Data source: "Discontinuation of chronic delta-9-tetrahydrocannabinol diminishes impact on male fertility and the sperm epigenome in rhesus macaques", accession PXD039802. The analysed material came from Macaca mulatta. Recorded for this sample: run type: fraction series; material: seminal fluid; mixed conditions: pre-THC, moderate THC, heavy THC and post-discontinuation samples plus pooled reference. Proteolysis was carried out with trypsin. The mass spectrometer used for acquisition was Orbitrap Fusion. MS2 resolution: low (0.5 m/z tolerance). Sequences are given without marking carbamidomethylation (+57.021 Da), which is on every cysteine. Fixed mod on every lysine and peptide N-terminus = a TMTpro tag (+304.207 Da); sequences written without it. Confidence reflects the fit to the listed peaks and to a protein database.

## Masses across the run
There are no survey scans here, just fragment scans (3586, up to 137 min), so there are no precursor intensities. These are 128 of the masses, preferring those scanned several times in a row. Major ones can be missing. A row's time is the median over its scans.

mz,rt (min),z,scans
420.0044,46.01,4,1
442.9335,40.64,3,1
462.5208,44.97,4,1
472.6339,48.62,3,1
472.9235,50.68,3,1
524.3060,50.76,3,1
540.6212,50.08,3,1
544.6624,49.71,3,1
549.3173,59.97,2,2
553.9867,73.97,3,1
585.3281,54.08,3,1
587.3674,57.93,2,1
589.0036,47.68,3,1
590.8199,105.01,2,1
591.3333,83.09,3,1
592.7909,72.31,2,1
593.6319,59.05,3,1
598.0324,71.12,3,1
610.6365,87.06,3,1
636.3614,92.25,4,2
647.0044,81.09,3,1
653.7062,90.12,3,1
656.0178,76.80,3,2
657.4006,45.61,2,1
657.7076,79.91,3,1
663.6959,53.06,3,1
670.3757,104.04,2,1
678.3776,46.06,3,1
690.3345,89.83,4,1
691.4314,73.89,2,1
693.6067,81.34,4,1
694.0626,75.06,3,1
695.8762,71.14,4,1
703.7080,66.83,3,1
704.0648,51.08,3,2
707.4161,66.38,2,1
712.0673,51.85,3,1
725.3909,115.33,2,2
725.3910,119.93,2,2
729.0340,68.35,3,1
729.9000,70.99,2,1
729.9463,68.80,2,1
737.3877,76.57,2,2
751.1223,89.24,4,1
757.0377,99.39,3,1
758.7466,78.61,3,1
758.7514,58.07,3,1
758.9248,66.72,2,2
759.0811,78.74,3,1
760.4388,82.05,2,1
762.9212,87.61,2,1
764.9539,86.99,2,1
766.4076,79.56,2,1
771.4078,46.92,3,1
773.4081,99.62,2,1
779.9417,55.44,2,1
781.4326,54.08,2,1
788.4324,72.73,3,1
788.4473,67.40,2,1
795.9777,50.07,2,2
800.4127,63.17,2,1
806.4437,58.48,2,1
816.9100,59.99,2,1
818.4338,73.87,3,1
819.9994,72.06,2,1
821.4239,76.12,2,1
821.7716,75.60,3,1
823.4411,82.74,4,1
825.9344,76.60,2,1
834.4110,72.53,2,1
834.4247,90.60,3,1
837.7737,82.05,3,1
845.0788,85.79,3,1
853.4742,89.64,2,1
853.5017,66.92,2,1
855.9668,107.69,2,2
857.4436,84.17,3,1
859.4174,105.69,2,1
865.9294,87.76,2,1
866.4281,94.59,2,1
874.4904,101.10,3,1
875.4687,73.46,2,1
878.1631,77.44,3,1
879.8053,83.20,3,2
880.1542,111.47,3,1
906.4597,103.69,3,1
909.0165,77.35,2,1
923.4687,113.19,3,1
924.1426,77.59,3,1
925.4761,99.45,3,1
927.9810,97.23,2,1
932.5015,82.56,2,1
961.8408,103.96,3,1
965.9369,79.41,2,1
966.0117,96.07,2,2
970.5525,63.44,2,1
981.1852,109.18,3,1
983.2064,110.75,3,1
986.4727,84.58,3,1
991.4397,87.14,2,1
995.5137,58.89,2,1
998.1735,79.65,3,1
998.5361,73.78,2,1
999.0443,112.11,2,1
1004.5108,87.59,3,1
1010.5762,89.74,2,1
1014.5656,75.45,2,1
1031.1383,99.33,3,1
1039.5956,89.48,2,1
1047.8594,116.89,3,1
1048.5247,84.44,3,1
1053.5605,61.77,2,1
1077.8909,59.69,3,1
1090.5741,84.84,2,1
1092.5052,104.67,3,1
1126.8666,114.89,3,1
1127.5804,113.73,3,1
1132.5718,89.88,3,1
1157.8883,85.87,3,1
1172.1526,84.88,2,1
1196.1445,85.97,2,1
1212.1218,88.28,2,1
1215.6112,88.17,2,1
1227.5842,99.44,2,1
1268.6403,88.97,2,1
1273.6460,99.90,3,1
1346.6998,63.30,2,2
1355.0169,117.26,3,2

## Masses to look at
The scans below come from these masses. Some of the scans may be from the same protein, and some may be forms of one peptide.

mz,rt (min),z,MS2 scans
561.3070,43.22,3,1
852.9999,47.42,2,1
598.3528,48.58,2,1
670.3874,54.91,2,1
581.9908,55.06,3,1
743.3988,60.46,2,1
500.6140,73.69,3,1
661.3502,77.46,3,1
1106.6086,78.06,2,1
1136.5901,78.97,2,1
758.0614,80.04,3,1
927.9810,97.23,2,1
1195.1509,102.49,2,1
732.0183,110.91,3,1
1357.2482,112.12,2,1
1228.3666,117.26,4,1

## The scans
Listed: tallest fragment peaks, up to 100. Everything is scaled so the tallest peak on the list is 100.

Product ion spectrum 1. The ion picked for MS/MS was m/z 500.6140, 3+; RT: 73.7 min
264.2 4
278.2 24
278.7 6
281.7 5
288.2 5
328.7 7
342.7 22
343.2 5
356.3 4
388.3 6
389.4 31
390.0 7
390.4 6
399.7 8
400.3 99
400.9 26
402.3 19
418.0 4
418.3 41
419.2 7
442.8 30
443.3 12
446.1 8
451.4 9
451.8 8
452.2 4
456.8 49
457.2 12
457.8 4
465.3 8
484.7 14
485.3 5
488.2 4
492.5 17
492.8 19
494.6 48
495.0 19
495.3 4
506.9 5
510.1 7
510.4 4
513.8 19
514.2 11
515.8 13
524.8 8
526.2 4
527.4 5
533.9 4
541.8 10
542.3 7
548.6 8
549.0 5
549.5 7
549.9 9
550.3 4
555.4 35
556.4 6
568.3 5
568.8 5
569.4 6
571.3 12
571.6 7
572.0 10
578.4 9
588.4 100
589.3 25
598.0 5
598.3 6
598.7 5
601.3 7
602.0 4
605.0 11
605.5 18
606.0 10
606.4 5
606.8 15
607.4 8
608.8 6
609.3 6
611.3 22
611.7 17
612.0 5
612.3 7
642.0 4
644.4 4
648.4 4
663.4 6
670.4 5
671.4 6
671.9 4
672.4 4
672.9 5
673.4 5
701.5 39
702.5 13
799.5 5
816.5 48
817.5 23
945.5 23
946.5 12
Interpretation: IHEDIWNIR
Estimated confidence: 0.99
Marked peaks: 288.2 is y(2) | 402.3 is y(3) | 588.4 is y(4) | 701.5 is y(5) | 816.5 is y(6) | 945.5 is y(7) | 541.8 is y(8)++ | 418.3 is b(1) | 555.4 is b(2) | 278.2 is b(2)++ | 799.5 is b(4) | 400.3 is b(4)++ | 456.8 is b(5)++ | 549.9 is b(6)++ | 606.8 is b(7)++ | 663.4 is b(8)++ | 527.4 is a(2) | 342.7 is b(3)++ or y(5)-NH3++ | 494.6 is precursor-H2O+++ | 419.2 is b(1) isotope | 556.4 is b(2) isotope | 589.3 is y(4) isotope | 702.5 is y(5) isotope | 817.5 is y(6) isotope | 946.5 is y(7) isotope

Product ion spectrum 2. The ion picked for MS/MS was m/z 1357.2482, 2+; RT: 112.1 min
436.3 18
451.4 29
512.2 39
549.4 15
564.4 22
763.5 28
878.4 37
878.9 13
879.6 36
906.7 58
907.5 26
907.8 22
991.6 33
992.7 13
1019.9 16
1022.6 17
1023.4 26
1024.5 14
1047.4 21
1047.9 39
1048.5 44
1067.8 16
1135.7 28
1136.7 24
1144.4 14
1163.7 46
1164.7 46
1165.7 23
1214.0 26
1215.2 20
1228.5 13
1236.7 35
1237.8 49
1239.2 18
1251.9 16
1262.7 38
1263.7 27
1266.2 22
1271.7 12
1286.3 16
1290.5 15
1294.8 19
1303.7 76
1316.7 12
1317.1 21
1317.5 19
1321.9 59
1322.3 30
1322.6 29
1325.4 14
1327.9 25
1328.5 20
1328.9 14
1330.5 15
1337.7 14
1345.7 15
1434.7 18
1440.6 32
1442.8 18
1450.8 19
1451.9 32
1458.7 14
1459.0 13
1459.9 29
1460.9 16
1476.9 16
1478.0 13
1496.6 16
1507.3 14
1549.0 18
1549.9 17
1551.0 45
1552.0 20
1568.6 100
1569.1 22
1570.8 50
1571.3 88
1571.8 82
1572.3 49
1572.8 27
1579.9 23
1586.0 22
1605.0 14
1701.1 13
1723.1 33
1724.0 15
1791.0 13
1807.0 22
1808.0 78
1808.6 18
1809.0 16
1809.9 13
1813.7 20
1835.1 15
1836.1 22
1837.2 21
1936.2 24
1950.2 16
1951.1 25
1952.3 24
Interpretation: MLVDDIGDVTITN(deam)DGATILK
Estimated confidence: 0.50
Competing matches: MLVDDIGDVTITNDGATILK selected as M+1 (confidence 0.05); something unlisted (confidence 0.45)
Marked peaks under the best match: 451.4 is y(1) | 564.4 is y(2) | 906.7 is y(6) | 1136.7 is y(8) | 1237.8 is y(9) | 1451.9 is y(11) | 1551.0 is y(12) | 1723.1 is y(14) | 1836.1 is y(15) | 1951.1 is y(16) | 436.3 is b(1) | 549.4 is b(2) | 763.5 is b(4) | 878.4 is b(5) | 991.6 is b(6) | 1048.5 is b(7) | 1163.7 is b(8) | 1262.7 is b(9) | 1476.9 is b(11) | 1808.0 is b(14) | 1345.7 is b(10)-H2O | 1135.7 is a(8) | 992.7 is b(6) isotope | 1263.7 is b(9) isotope | 1478.0 is b(11) isotope | 1552.0 is y(12) isotope | 1724.0 is y(14) isotope | 1837.2 is y(15) isotope | 1952.3 is y(16) isotope

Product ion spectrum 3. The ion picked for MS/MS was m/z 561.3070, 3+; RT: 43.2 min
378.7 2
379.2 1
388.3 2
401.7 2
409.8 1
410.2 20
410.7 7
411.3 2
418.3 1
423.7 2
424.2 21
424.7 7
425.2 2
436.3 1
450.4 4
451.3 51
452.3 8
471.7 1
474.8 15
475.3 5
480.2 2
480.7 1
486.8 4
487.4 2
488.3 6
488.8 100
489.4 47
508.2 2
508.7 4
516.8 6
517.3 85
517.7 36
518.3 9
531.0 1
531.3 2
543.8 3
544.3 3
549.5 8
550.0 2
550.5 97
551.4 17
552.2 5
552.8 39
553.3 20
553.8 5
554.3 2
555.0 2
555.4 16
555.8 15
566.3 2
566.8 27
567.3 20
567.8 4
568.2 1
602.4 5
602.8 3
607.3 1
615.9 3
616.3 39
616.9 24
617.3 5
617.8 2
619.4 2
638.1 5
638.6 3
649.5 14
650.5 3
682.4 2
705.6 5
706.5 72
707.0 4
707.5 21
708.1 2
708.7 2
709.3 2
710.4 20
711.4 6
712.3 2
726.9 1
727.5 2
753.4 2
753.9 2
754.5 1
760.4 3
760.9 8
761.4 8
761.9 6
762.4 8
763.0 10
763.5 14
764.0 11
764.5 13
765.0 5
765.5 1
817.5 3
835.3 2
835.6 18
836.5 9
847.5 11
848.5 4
Interpretation: MNCHEGVVK
Estimated confidence: 0.99
Marked peaks: 451.3 is y(1) | 550.5 is y(2) | 649.5 is y(3) | 706.5 is y(4) | 835.6 is y(5) | 486.8 is y(6)++ | 710.4 is b(3) | 847.5 is b(4) | 424.2 is b(4)++ | 488.8 is b(5)++ | 517.3 is b(6)++ | 616.3 is b(8)++ | 566.8 is b(7)++ or y(7)++ | 555.4 is precursor-H2O+++ | 452.3 is y(1) isotope | 551.4 is y(2) isotope | 650.5 is y(3) isotope | 711.4 is b(3) isotope | 836.5 is y(5) isotope | 848.5 is b(4) isotope

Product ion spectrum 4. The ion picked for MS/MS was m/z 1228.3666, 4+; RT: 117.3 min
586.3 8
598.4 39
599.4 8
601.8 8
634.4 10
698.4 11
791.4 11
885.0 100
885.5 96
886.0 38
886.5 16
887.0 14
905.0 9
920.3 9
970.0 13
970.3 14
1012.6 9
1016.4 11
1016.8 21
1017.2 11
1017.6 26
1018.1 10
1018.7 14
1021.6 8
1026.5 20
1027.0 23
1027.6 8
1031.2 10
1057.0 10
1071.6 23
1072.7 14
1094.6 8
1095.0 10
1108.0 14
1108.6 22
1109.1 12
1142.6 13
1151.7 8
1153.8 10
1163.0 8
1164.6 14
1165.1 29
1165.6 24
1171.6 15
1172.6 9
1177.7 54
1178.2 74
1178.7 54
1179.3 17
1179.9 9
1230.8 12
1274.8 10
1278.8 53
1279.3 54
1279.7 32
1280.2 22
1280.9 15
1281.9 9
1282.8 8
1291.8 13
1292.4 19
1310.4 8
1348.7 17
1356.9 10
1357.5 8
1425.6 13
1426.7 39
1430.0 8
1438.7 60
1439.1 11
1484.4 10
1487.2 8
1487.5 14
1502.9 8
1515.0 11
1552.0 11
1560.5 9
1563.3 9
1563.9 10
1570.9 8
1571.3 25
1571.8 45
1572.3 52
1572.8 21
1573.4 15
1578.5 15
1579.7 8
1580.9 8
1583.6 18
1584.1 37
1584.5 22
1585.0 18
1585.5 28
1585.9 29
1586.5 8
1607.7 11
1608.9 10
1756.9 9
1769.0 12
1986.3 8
Interpretation: VTEGPRQ(deam)EYSENNENYIEVPLIFDPVTREDLNMDFK
Estimated confidence: 0.60
Competing matches: VTEGPRQEYSENNEN(deam)YIEVPLIFDPVTREDLNMDFK (confidence 0.05); VTEGPRQEYSENN(deam)ENYIEVPLIFDPVTREDLNMDFK (confidence 0.05); something unlisted (confidence 0.30)
Marked peaks under the best match: 598.4 is y(2) | 1071.6 is y(6) | 1769.0 is y(12) | 885.0 is y(12)++ | 1177.7 is y(17)++ | 1291.8 is y(19)++ | 1430.0 is y(21)++ | 1153.8 is y(26)+++ | 1426.7 is y(33)+++ | 634.4 is b(3) | 601.8 is b(8)++ | 791.4 is b(11)++ | 970.0 is b(14)++ | 1027.0 is b(15)++ | 1108.6 is b(16)++ | 1165.1 is b(17)++ | 1279.3 is b(19)++ | 1571.8 is b(24)++ | 1438.7 is b(34)+++ | 599.4 is y(2) isotope | 1072.7 is y(6) isotope

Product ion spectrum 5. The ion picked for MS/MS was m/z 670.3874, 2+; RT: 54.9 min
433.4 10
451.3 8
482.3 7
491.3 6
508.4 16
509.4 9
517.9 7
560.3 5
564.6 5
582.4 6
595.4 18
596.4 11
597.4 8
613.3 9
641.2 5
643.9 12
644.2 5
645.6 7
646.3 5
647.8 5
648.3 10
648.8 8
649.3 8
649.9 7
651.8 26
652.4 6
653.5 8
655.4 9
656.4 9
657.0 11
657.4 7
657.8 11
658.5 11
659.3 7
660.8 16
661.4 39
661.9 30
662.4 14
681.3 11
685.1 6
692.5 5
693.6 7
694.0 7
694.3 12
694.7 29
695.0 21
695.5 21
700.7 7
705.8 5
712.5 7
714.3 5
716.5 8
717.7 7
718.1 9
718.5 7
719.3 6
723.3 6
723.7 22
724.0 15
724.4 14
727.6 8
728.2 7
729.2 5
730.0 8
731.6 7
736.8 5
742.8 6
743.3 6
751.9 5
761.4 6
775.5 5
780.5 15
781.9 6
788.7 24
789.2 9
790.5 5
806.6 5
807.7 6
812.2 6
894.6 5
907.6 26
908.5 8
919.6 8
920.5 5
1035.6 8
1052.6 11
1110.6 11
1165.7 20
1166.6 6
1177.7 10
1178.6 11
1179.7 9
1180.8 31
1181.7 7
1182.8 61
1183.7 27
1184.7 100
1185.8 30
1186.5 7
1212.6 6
Interpretation: QTFVNSAIR
Estimated confidence: 0.85
Competing matches: something unlisted (confidence 0.15)
Marked peaks: 560.3 is y(5) | 806.6 is y(7) | 907.6 is y(8) | 433.4 is b(1) | 681.3 is b(3) | 780.5 is b(4) | 894.6 is b(5) | 1052.6 is b(7) | 1165.7 is b(8) | 1035.6 is b(7)-NH3 | 653.5 is a(3) | 661.4 is precursor-H2O++ | 908.5 is y(8) isotope | 1166.6 is b(8) isotope

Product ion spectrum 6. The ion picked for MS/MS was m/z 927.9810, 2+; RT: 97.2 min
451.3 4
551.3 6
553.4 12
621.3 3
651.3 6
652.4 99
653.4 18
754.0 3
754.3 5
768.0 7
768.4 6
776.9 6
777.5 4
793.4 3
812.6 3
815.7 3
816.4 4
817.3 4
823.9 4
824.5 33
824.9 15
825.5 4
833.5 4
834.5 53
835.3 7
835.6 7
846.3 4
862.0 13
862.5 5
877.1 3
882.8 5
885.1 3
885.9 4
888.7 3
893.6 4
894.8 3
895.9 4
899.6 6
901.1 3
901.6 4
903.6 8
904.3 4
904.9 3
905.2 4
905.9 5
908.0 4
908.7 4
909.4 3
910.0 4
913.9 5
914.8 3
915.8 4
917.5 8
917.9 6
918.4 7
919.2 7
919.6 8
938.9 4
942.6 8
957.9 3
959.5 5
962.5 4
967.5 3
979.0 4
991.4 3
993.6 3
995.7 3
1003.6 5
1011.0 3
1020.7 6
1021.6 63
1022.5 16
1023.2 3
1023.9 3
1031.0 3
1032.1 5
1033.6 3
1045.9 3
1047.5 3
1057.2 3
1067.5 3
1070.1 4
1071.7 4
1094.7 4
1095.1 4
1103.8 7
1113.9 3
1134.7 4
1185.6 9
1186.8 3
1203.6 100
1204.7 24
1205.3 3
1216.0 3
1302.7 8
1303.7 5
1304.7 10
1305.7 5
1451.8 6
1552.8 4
Interpretation: unassigned

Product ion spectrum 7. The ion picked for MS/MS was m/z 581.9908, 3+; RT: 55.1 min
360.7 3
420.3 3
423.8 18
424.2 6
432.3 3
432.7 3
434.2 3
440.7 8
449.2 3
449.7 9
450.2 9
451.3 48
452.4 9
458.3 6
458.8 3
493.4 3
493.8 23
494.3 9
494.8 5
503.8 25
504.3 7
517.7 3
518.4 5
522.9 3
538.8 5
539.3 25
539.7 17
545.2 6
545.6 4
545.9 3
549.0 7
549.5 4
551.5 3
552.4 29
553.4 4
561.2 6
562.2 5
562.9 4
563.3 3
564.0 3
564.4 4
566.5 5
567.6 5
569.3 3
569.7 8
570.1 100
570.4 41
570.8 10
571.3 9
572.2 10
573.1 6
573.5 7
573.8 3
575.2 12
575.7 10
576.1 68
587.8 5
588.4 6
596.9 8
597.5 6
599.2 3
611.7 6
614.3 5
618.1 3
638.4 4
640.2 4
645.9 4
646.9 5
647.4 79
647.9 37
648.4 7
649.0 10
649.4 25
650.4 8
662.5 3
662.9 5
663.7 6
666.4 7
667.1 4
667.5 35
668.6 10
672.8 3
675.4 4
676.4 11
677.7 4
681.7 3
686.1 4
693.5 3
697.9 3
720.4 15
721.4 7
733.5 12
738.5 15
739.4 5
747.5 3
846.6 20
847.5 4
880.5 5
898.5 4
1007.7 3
Interpretation: NVGTGLCADTK
Estimated confidence: 0.99
Marked peaks: 451.3 is y(1) | 552.4 is y(2) | 667.5 is y(3) | 738.5 is y(4) | 898.5 is y(5) | 449.7 is y(5)++ | 518.4 is b(2) | 676.4 is b(4) | 733.5 is b(5) | 846.6 is b(6) | 423.8 is b(6)++ | 503.8 is b(7)++ | 539.3 is b(8)++ | 647.4 is b(10)++ | 649.4 is y(3)-H2O | 720.4 is y(4)-H2O | 576.1 is precursor-H2O+++ | 452.4 is y(1) isotope | 553.4 is y(2) isotope | 668.6 is y(3) isotope | 721.4 is y(4)-H2O isotope | 739.4 is y(4) isotope | 847.5 is b(6) isotope

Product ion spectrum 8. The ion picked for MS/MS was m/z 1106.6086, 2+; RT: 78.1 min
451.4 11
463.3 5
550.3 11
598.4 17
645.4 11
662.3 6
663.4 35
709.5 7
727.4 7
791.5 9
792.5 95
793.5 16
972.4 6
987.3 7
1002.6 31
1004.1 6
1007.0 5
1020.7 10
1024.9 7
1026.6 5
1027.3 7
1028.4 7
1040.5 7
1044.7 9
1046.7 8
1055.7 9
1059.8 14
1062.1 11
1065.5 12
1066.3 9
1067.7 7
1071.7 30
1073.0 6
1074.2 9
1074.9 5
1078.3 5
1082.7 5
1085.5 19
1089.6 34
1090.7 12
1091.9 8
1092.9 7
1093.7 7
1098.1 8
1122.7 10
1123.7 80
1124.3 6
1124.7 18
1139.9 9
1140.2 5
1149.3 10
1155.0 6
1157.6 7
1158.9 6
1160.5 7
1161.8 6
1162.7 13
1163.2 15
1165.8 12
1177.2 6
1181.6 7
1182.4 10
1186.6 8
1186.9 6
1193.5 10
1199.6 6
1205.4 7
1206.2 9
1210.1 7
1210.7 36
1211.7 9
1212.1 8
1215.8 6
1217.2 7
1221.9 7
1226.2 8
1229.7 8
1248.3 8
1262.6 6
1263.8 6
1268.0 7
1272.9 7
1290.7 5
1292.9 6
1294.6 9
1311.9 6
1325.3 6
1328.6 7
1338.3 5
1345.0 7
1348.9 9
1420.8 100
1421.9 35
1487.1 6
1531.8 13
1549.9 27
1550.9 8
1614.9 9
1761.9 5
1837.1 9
Interpretation: ASSIEPLSPGNQEFK
Estimated confidence: 0.99
Marked peaks: 451.4 is y(1) | 598.4 is y(2) | 727.4 is y(3) | 1026.6 is y(6) | 1123.7 is y(7) | 1210.7 is y(8) | 1420.8 is y(10) | 1549.9 is y(11) | 1837.1 is y(14) | 463.3 is b(2) | 550.3 is b(3) | 663.4 is b(4) | 792.5 is b(5) | 1002.6 is b(7) | 1089.6 is b(8) | 1186.6 is b(9) | 1614.9 is b(13) | 1761.9 is b(14) | 709.5 is y(3)-H2O | 1531.8 is y(11)-H2O | 645.4 is b(4)-H2O | 1071.7 is b(8)-H2O | 1215.8 is a(10) | 793.5 is b(5) isotope | 1090.7 is b(8) isotope | 1211.7 is y(8) isotope | 1421.9 is y(10) isotope | 1550.9 is y(11) isotope

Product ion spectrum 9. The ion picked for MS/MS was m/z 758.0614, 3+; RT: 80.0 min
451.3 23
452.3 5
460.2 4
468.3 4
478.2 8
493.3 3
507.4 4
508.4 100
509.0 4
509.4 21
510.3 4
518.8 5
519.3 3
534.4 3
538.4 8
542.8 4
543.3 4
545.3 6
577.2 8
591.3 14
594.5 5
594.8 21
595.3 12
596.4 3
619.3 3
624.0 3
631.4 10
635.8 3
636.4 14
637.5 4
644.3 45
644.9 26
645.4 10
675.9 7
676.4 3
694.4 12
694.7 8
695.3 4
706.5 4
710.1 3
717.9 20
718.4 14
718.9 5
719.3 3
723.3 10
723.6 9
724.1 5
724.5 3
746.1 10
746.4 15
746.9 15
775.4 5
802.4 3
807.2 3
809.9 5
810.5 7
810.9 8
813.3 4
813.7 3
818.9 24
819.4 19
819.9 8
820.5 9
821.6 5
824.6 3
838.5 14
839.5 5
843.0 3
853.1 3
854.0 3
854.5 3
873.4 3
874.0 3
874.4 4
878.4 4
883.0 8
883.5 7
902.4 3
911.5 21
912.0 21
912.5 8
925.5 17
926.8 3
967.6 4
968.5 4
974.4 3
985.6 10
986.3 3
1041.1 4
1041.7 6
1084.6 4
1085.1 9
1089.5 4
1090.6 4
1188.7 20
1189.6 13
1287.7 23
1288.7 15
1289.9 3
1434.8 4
Interpretation: YQYNTDVVFDSQGK
Estimated confidence: 0.99
Marked peaks: 451.3 is y(1) | 508.4 is y(2) | 636.4 is y(3) | 723.3 is y(4) | 838.5 is y(5) | 985.6 is y(6) | 1084.6 is y(7) | 468.3 is b(1) | 873.4 is b(4) | 974.4 is b(5) | 1089.5 is b(6) | 1188.7 is b(7) | 594.8 is b(7)++ | 1287.7 is b(8) | 644.3 is b(8)++ | 1434.8 is b(9) | 717.9 is b(9)++ | 775.4 is b(10)++ | 818.9 is b(11)++ | 883.0 is b(12)++ | 911.5 is b(13)++ | 706.5 is y(4)-NH3 | 967.6 is y(6)-H2O | 452.3 is y(1) isotope | 637.5 is y(3) isotope | 839.5 is y(5) isotope | 1189.6 is b(7) isotope | 1288.7 is b(8) isotope

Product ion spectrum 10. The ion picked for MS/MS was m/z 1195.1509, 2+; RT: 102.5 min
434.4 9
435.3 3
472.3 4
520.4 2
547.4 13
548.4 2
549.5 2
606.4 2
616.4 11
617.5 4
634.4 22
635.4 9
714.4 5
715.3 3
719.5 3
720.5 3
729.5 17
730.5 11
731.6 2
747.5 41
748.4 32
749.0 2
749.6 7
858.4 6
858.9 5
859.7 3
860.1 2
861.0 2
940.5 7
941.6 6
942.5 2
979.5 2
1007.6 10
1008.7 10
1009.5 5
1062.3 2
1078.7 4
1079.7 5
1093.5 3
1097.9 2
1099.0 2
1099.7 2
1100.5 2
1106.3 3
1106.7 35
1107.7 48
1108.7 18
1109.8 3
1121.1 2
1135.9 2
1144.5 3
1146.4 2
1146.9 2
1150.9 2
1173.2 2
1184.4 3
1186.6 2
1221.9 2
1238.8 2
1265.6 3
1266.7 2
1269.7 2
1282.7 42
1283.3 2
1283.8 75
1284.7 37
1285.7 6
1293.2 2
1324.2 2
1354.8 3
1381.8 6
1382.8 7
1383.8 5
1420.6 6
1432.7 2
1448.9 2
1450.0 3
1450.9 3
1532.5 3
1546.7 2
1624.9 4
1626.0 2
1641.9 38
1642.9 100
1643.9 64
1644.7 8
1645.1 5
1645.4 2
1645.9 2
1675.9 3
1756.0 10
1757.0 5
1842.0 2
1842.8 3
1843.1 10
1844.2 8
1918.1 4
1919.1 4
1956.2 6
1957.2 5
Interpretation: none found

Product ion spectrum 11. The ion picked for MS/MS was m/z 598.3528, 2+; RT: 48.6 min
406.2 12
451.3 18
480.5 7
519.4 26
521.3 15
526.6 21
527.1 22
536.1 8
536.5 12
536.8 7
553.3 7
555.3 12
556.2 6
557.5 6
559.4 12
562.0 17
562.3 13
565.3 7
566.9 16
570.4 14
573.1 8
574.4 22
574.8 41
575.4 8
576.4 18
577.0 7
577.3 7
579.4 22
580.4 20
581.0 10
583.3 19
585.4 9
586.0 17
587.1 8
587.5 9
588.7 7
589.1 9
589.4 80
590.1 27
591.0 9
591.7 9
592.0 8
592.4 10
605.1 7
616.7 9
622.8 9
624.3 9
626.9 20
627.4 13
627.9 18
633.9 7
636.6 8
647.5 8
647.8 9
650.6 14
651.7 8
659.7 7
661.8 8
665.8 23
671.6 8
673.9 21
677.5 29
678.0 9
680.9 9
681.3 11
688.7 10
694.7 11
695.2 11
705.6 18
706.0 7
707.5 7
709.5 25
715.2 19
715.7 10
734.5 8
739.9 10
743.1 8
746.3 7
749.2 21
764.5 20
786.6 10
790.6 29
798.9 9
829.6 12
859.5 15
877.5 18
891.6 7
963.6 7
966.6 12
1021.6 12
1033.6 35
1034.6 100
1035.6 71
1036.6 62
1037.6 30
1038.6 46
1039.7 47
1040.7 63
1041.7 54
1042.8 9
Interpretation: TISASLGSR
Estimated confidence: 0.90
Marked peaks: 790.6 is y(8) | 764.5 is b(5) | 877.5 is b(6) | 1021.6 is b(8) | 859.5 is b(6)-H2O | 519.4 is y(5) or b(2) | 677.5 is b(4) or y(7) | 589.4 is precursor-H2O++

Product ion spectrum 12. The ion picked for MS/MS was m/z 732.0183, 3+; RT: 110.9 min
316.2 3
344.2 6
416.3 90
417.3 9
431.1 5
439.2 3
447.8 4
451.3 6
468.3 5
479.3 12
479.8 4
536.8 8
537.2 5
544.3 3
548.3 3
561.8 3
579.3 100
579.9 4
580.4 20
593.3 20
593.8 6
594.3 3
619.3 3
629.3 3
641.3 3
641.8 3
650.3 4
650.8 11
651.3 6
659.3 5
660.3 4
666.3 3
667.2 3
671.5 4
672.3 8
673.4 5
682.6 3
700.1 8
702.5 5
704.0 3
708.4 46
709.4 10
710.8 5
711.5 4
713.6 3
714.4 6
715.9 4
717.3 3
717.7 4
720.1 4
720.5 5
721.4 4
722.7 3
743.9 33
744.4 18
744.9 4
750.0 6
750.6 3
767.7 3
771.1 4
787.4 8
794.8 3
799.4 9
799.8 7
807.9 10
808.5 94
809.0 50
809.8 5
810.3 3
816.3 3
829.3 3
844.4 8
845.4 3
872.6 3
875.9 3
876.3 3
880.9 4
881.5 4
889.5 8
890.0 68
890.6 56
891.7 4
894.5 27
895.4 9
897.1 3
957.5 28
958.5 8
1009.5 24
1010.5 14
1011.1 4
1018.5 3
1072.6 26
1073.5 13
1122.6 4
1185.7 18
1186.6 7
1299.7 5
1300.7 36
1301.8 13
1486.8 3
Interpretation: YGFDGLDLDWEYPGSR
Estimated confidence: 0.99
Marked peaks: 416.3 is y(4) | 579.3 is y(5) | 708.4 is y(6) | 894.5 is y(7) | 1009.5 is y(8) | 1122.6 is y(9) | 561.8 is y(9)++ | 468.3 is b(1) | 672.3 is b(3) | 787.4 is b(4) | 844.4 is b(5) | 957.5 is b(6) | 479.3 is b(6)++ | 1072.6 is b(7) | 536.8 is b(7)++ | 1185.7 is b(8) | 593.3 is b(8)++ | 1300.7 is b(9) | 650.8 is b(9)++ | 1486.8 is b(10) | 743.9 is b(10)++ | 808.5 is b(11)++ | 890.0 is b(12)++ | 799.4 is b(11)-H2O++ | 417.3 is y(4) isotope | 709.4 is y(6) isotope | 845.4 is b(5) isotope | 895.4 is y(7) isotope | 958.5 is b(6) isotope | 1073.5 is b(7) isotope | 1186.6 is b(8) isotope | 1301.8 is b(9) isotope

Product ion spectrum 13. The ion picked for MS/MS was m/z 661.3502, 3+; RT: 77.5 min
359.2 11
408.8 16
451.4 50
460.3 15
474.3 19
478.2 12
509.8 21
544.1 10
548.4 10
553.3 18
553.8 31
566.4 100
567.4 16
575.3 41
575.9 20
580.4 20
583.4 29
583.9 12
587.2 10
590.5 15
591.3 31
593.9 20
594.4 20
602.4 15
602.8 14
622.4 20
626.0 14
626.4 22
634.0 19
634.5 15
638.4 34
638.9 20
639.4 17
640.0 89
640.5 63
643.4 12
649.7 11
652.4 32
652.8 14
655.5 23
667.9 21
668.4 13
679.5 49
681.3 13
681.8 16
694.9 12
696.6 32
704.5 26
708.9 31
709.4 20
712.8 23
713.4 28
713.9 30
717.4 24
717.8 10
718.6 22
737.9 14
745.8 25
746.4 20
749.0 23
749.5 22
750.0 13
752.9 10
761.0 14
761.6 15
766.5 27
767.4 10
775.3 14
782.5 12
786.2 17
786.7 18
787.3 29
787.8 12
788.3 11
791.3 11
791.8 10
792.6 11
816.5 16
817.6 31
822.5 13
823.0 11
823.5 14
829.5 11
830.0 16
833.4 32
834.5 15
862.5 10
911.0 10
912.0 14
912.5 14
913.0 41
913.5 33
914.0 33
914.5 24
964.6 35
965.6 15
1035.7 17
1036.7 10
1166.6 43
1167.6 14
Interpretation: WVQDSMDHLDK
Estimated confidence: 0.99
Marked peaks: 451.4 is y(1) | 566.4 is y(2) | 679.5 is y(3) | 575.3 is y(7)++ | 746.4 is y(10)++ | 590.5 is b(2) | 833.4 is b(4) | 1166.6 is b(7) | 583.9 is b(7)++ | 652.4 is b(8)++ | 708.9 is b(9)++ | 766.5 is b(10)++ | 548.4 is y(2)-H2O | 816.5 is y(4) or b(4)-NH3 | 567.4 is y(2) isotope | 834.5 is b(4) isotope | 1167.6 is b(7) isotope

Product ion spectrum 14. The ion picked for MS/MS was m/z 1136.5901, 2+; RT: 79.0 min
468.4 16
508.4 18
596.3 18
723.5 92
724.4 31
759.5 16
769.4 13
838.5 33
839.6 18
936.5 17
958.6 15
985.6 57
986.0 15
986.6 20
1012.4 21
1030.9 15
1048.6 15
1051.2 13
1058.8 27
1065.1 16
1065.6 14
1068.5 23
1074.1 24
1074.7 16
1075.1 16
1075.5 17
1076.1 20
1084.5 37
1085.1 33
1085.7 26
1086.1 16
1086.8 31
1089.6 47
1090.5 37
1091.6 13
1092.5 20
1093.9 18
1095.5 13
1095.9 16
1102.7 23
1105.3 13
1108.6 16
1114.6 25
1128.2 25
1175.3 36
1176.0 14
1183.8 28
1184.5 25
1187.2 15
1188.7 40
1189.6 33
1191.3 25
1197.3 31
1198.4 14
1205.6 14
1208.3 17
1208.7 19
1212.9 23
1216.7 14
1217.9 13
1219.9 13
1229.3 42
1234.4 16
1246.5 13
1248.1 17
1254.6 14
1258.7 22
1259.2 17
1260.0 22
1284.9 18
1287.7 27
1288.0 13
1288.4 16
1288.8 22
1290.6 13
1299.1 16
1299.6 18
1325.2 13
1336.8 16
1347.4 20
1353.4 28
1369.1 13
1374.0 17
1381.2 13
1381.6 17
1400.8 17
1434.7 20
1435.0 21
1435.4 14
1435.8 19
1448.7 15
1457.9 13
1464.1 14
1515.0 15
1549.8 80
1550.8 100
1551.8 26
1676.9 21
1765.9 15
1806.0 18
The same neutral mass as scan 9, in a different charge state. Shared peaks include that scan's b(7), b(8), b(9), y(2), y(4), y(5), y(6) and y(7).
Interpretation: YQYNTDVVFDSQGK
Estimated confidence: 0.99
Marked peaks: 508.4 is y(2) | 723.5 is y(4) | 838.5 is y(5) | 985.6 is y(6) | 1084.5 is y(7) | 1183.8 is y(8) | 1676.9 is y(12) | 468.4 is b(1) | 596.3 is b(2) | 759.5 is b(3) | 1089.6 is b(6) | 1188.7 is b(7) | 1287.7 is b(8) | 1434.7 is b(9) | 1549.8 is b(10) | 724.4 is y(4) isotope | 839.6 is y(5) isotope | 1090.5 is b(6) isotope | 1189.6 is b(7) isotope

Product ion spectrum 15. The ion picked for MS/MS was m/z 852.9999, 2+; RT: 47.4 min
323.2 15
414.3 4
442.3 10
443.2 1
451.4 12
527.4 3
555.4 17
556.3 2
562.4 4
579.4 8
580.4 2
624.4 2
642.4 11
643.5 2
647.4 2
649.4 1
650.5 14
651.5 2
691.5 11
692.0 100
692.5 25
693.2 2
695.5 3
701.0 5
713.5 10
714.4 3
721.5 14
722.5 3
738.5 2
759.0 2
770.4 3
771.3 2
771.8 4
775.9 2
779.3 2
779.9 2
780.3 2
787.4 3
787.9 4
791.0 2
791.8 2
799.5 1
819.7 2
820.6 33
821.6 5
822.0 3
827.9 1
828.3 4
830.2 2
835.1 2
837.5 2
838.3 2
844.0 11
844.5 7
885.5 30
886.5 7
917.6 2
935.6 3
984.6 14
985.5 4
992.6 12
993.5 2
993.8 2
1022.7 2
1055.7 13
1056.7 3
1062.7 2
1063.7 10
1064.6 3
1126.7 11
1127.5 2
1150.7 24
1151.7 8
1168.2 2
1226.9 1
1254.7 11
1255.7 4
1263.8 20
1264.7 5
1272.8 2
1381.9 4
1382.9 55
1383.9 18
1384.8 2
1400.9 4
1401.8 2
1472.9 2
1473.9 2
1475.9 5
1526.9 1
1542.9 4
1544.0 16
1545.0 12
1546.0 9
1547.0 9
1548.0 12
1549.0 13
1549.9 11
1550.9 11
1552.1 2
Interpretation: HLSAGDVAAQK
Estimated confidence: 0.99
Marked peaks: 451.4 is y(1) | 579.4 is y(2) | 650.5 is y(3) | 721.5 is y(4) | 820.6 is y(5) | 935.6 is y(6) | 992.6 is y(7) | 1063.7 is y(8) | 1150.7 is y(9) | 1263.8 is y(10) | 442.3 is b(1) | 555.4 is b(2) | 642.4 is b(3) | 713.5 is b(4) | 770.4 is b(5) | 885.5 is b(6) | 984.6 is b(7) | 1055.7 is b(8) | 1126.7 is b(9) | 1254.7 is b(10) | 562.4 is y(2)-NH3 | 624.4 is b(3)-H2O | 695.5 is b(4)-H2O | 414.3 is a(1) | 527.4 is a(2) | 844.0 is precursor-H2O++ | 443.2 is b(1) isotope | 556.3 is b(2) isotope | 580.4 is y(2) isotope | 643.5 is b(3) isotope | 651.5 is y(3) isotope | 714.4 is b(4) isotope | 722.5 is y(4) isotope | 771.3 is b(5) isotope | 821.6 is y(5) isotope | 886.5 is b(6) isotope | 985.5 is b(7) isotope | 993.5 is y(7) isotope | 1056.7 is b(8) isotope | 1064.6 is y(8) isotope | 1151.7 is y(9) isotope | 1255.7 is b(10) isotope | 1264.7 is y(10) isotope

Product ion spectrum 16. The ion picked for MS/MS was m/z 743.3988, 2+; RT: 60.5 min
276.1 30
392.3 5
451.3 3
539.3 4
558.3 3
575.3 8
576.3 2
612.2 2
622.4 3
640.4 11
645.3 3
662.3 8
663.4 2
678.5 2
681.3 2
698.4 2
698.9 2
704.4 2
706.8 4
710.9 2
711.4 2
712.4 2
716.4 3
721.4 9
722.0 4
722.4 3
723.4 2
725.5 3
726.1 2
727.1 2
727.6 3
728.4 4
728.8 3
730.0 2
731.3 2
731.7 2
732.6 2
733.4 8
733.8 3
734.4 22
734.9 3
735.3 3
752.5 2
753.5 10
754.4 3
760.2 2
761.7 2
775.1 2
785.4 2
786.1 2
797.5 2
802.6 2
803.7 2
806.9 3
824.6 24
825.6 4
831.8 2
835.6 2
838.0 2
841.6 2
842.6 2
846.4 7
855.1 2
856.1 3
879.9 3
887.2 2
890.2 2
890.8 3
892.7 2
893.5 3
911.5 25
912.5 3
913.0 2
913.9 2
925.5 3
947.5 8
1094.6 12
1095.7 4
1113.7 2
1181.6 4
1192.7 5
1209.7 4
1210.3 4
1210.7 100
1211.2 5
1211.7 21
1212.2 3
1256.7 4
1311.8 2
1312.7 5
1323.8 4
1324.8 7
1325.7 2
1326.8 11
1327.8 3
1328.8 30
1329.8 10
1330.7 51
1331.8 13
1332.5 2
Interpretation: SFTLASPSDTR
Estimated confidence: 0.99
Marked peaks: 276.1 is y(2) | 575.3 is y(5) | 662.3 is y(6) | 733.4 is y(7) | 846.4 is y(8) | 947.5 is y(9) | 1094.6 is y(10) | 392.3 is b(1) | 539.3 is b(2) | 640.4 is b(3) | 753.5 is b(4) | 824.6 is b(5) | 911.5 is b(6) | 1095.7 is b(8) | 1210.7 is b(9) | 558.3 is y(5)-NH3 | 645.3 is y(6)-NH3 | 716.4 is y(7)-NH3 | 622.4 is b(3)-H2O | 893.5 is b(6)-H2O | 1192.7 is b(9)-H2O | 725.5 is a(4) | 734.4 is precursor-H2O++ | 576.3 is y(5) isotope | 663.4 is y(6) isotope | 754.4 is b(4) isotope | 825.6 is b(5) isotope | 912.5 is b(6) isotope

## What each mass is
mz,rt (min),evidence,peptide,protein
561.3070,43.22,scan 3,MNCHEGVVK,RAB1
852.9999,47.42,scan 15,HLSAGDVAAQK,GALNT10
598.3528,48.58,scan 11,TISASLGSR,Interleukin-1 receptor type 2 (A0A8J8XTE9)
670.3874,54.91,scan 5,QTFVNSAIR,CHIT1
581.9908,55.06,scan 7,NVGTGLCADTK,GALNT10
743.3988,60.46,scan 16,SFTLASPSDTR,CHIT1
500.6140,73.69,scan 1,IHEDIWNIR,RAB1
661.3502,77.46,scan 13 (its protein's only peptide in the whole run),WVQDSMDHLDK,CCL2 (rests on one peptide)
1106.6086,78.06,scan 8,ASSIEPLSPGNQEFK,Pantetheinase (G7MQC4)
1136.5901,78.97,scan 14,YQYNTDVVFDSQGK,Pantetheinase (G7MQC4)
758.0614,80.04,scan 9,YQYNTDVVFDSQGK,Pantetheinase (G7MQC4)
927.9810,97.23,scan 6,not assigned,-
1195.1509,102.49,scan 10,not assigned,-
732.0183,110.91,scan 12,YGFDGLDLDWEYPGSR,CHIT1
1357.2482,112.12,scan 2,MLVDDIGDVTITN(deam)DGATILK (uncertain),"TCP1, if the peptide is right"
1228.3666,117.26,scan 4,VTEGPRQ(deam)EYSENNENYIEVPLIFDPVTREDLNMDFK (uncertain),"Interleukin-1 receptor type 2 (A0A8J8XTE9), if the peptide is right"

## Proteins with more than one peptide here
- Scans 1 and 3: 2 peptides of Ribonuclease 4 (RAB1, W0UVA6). These scans cover residues 74-82 and 97-105 of its 147 residues.
- Scans 5, 12 and 16: 3 peptides of Chitotriosidase-1 (CHIT1, F7E1Y2). These scans cover residues 132-140, 145-160 and 285-295 of its 481 residues.
- Scans 7 and 15: 2 peptides of Polypeptide N-acetylgalactosaminyltransferase (GALNT10, F7BKN0). These scans cover residues 414-424 and 465-475 of its 603 residues.
- Scans 8, 9 and 14: 2 peptides of Pantetheinase (EGK_15340, G7MQC4). These scans cover residues 158-171 and 320-334 of its 513 residues.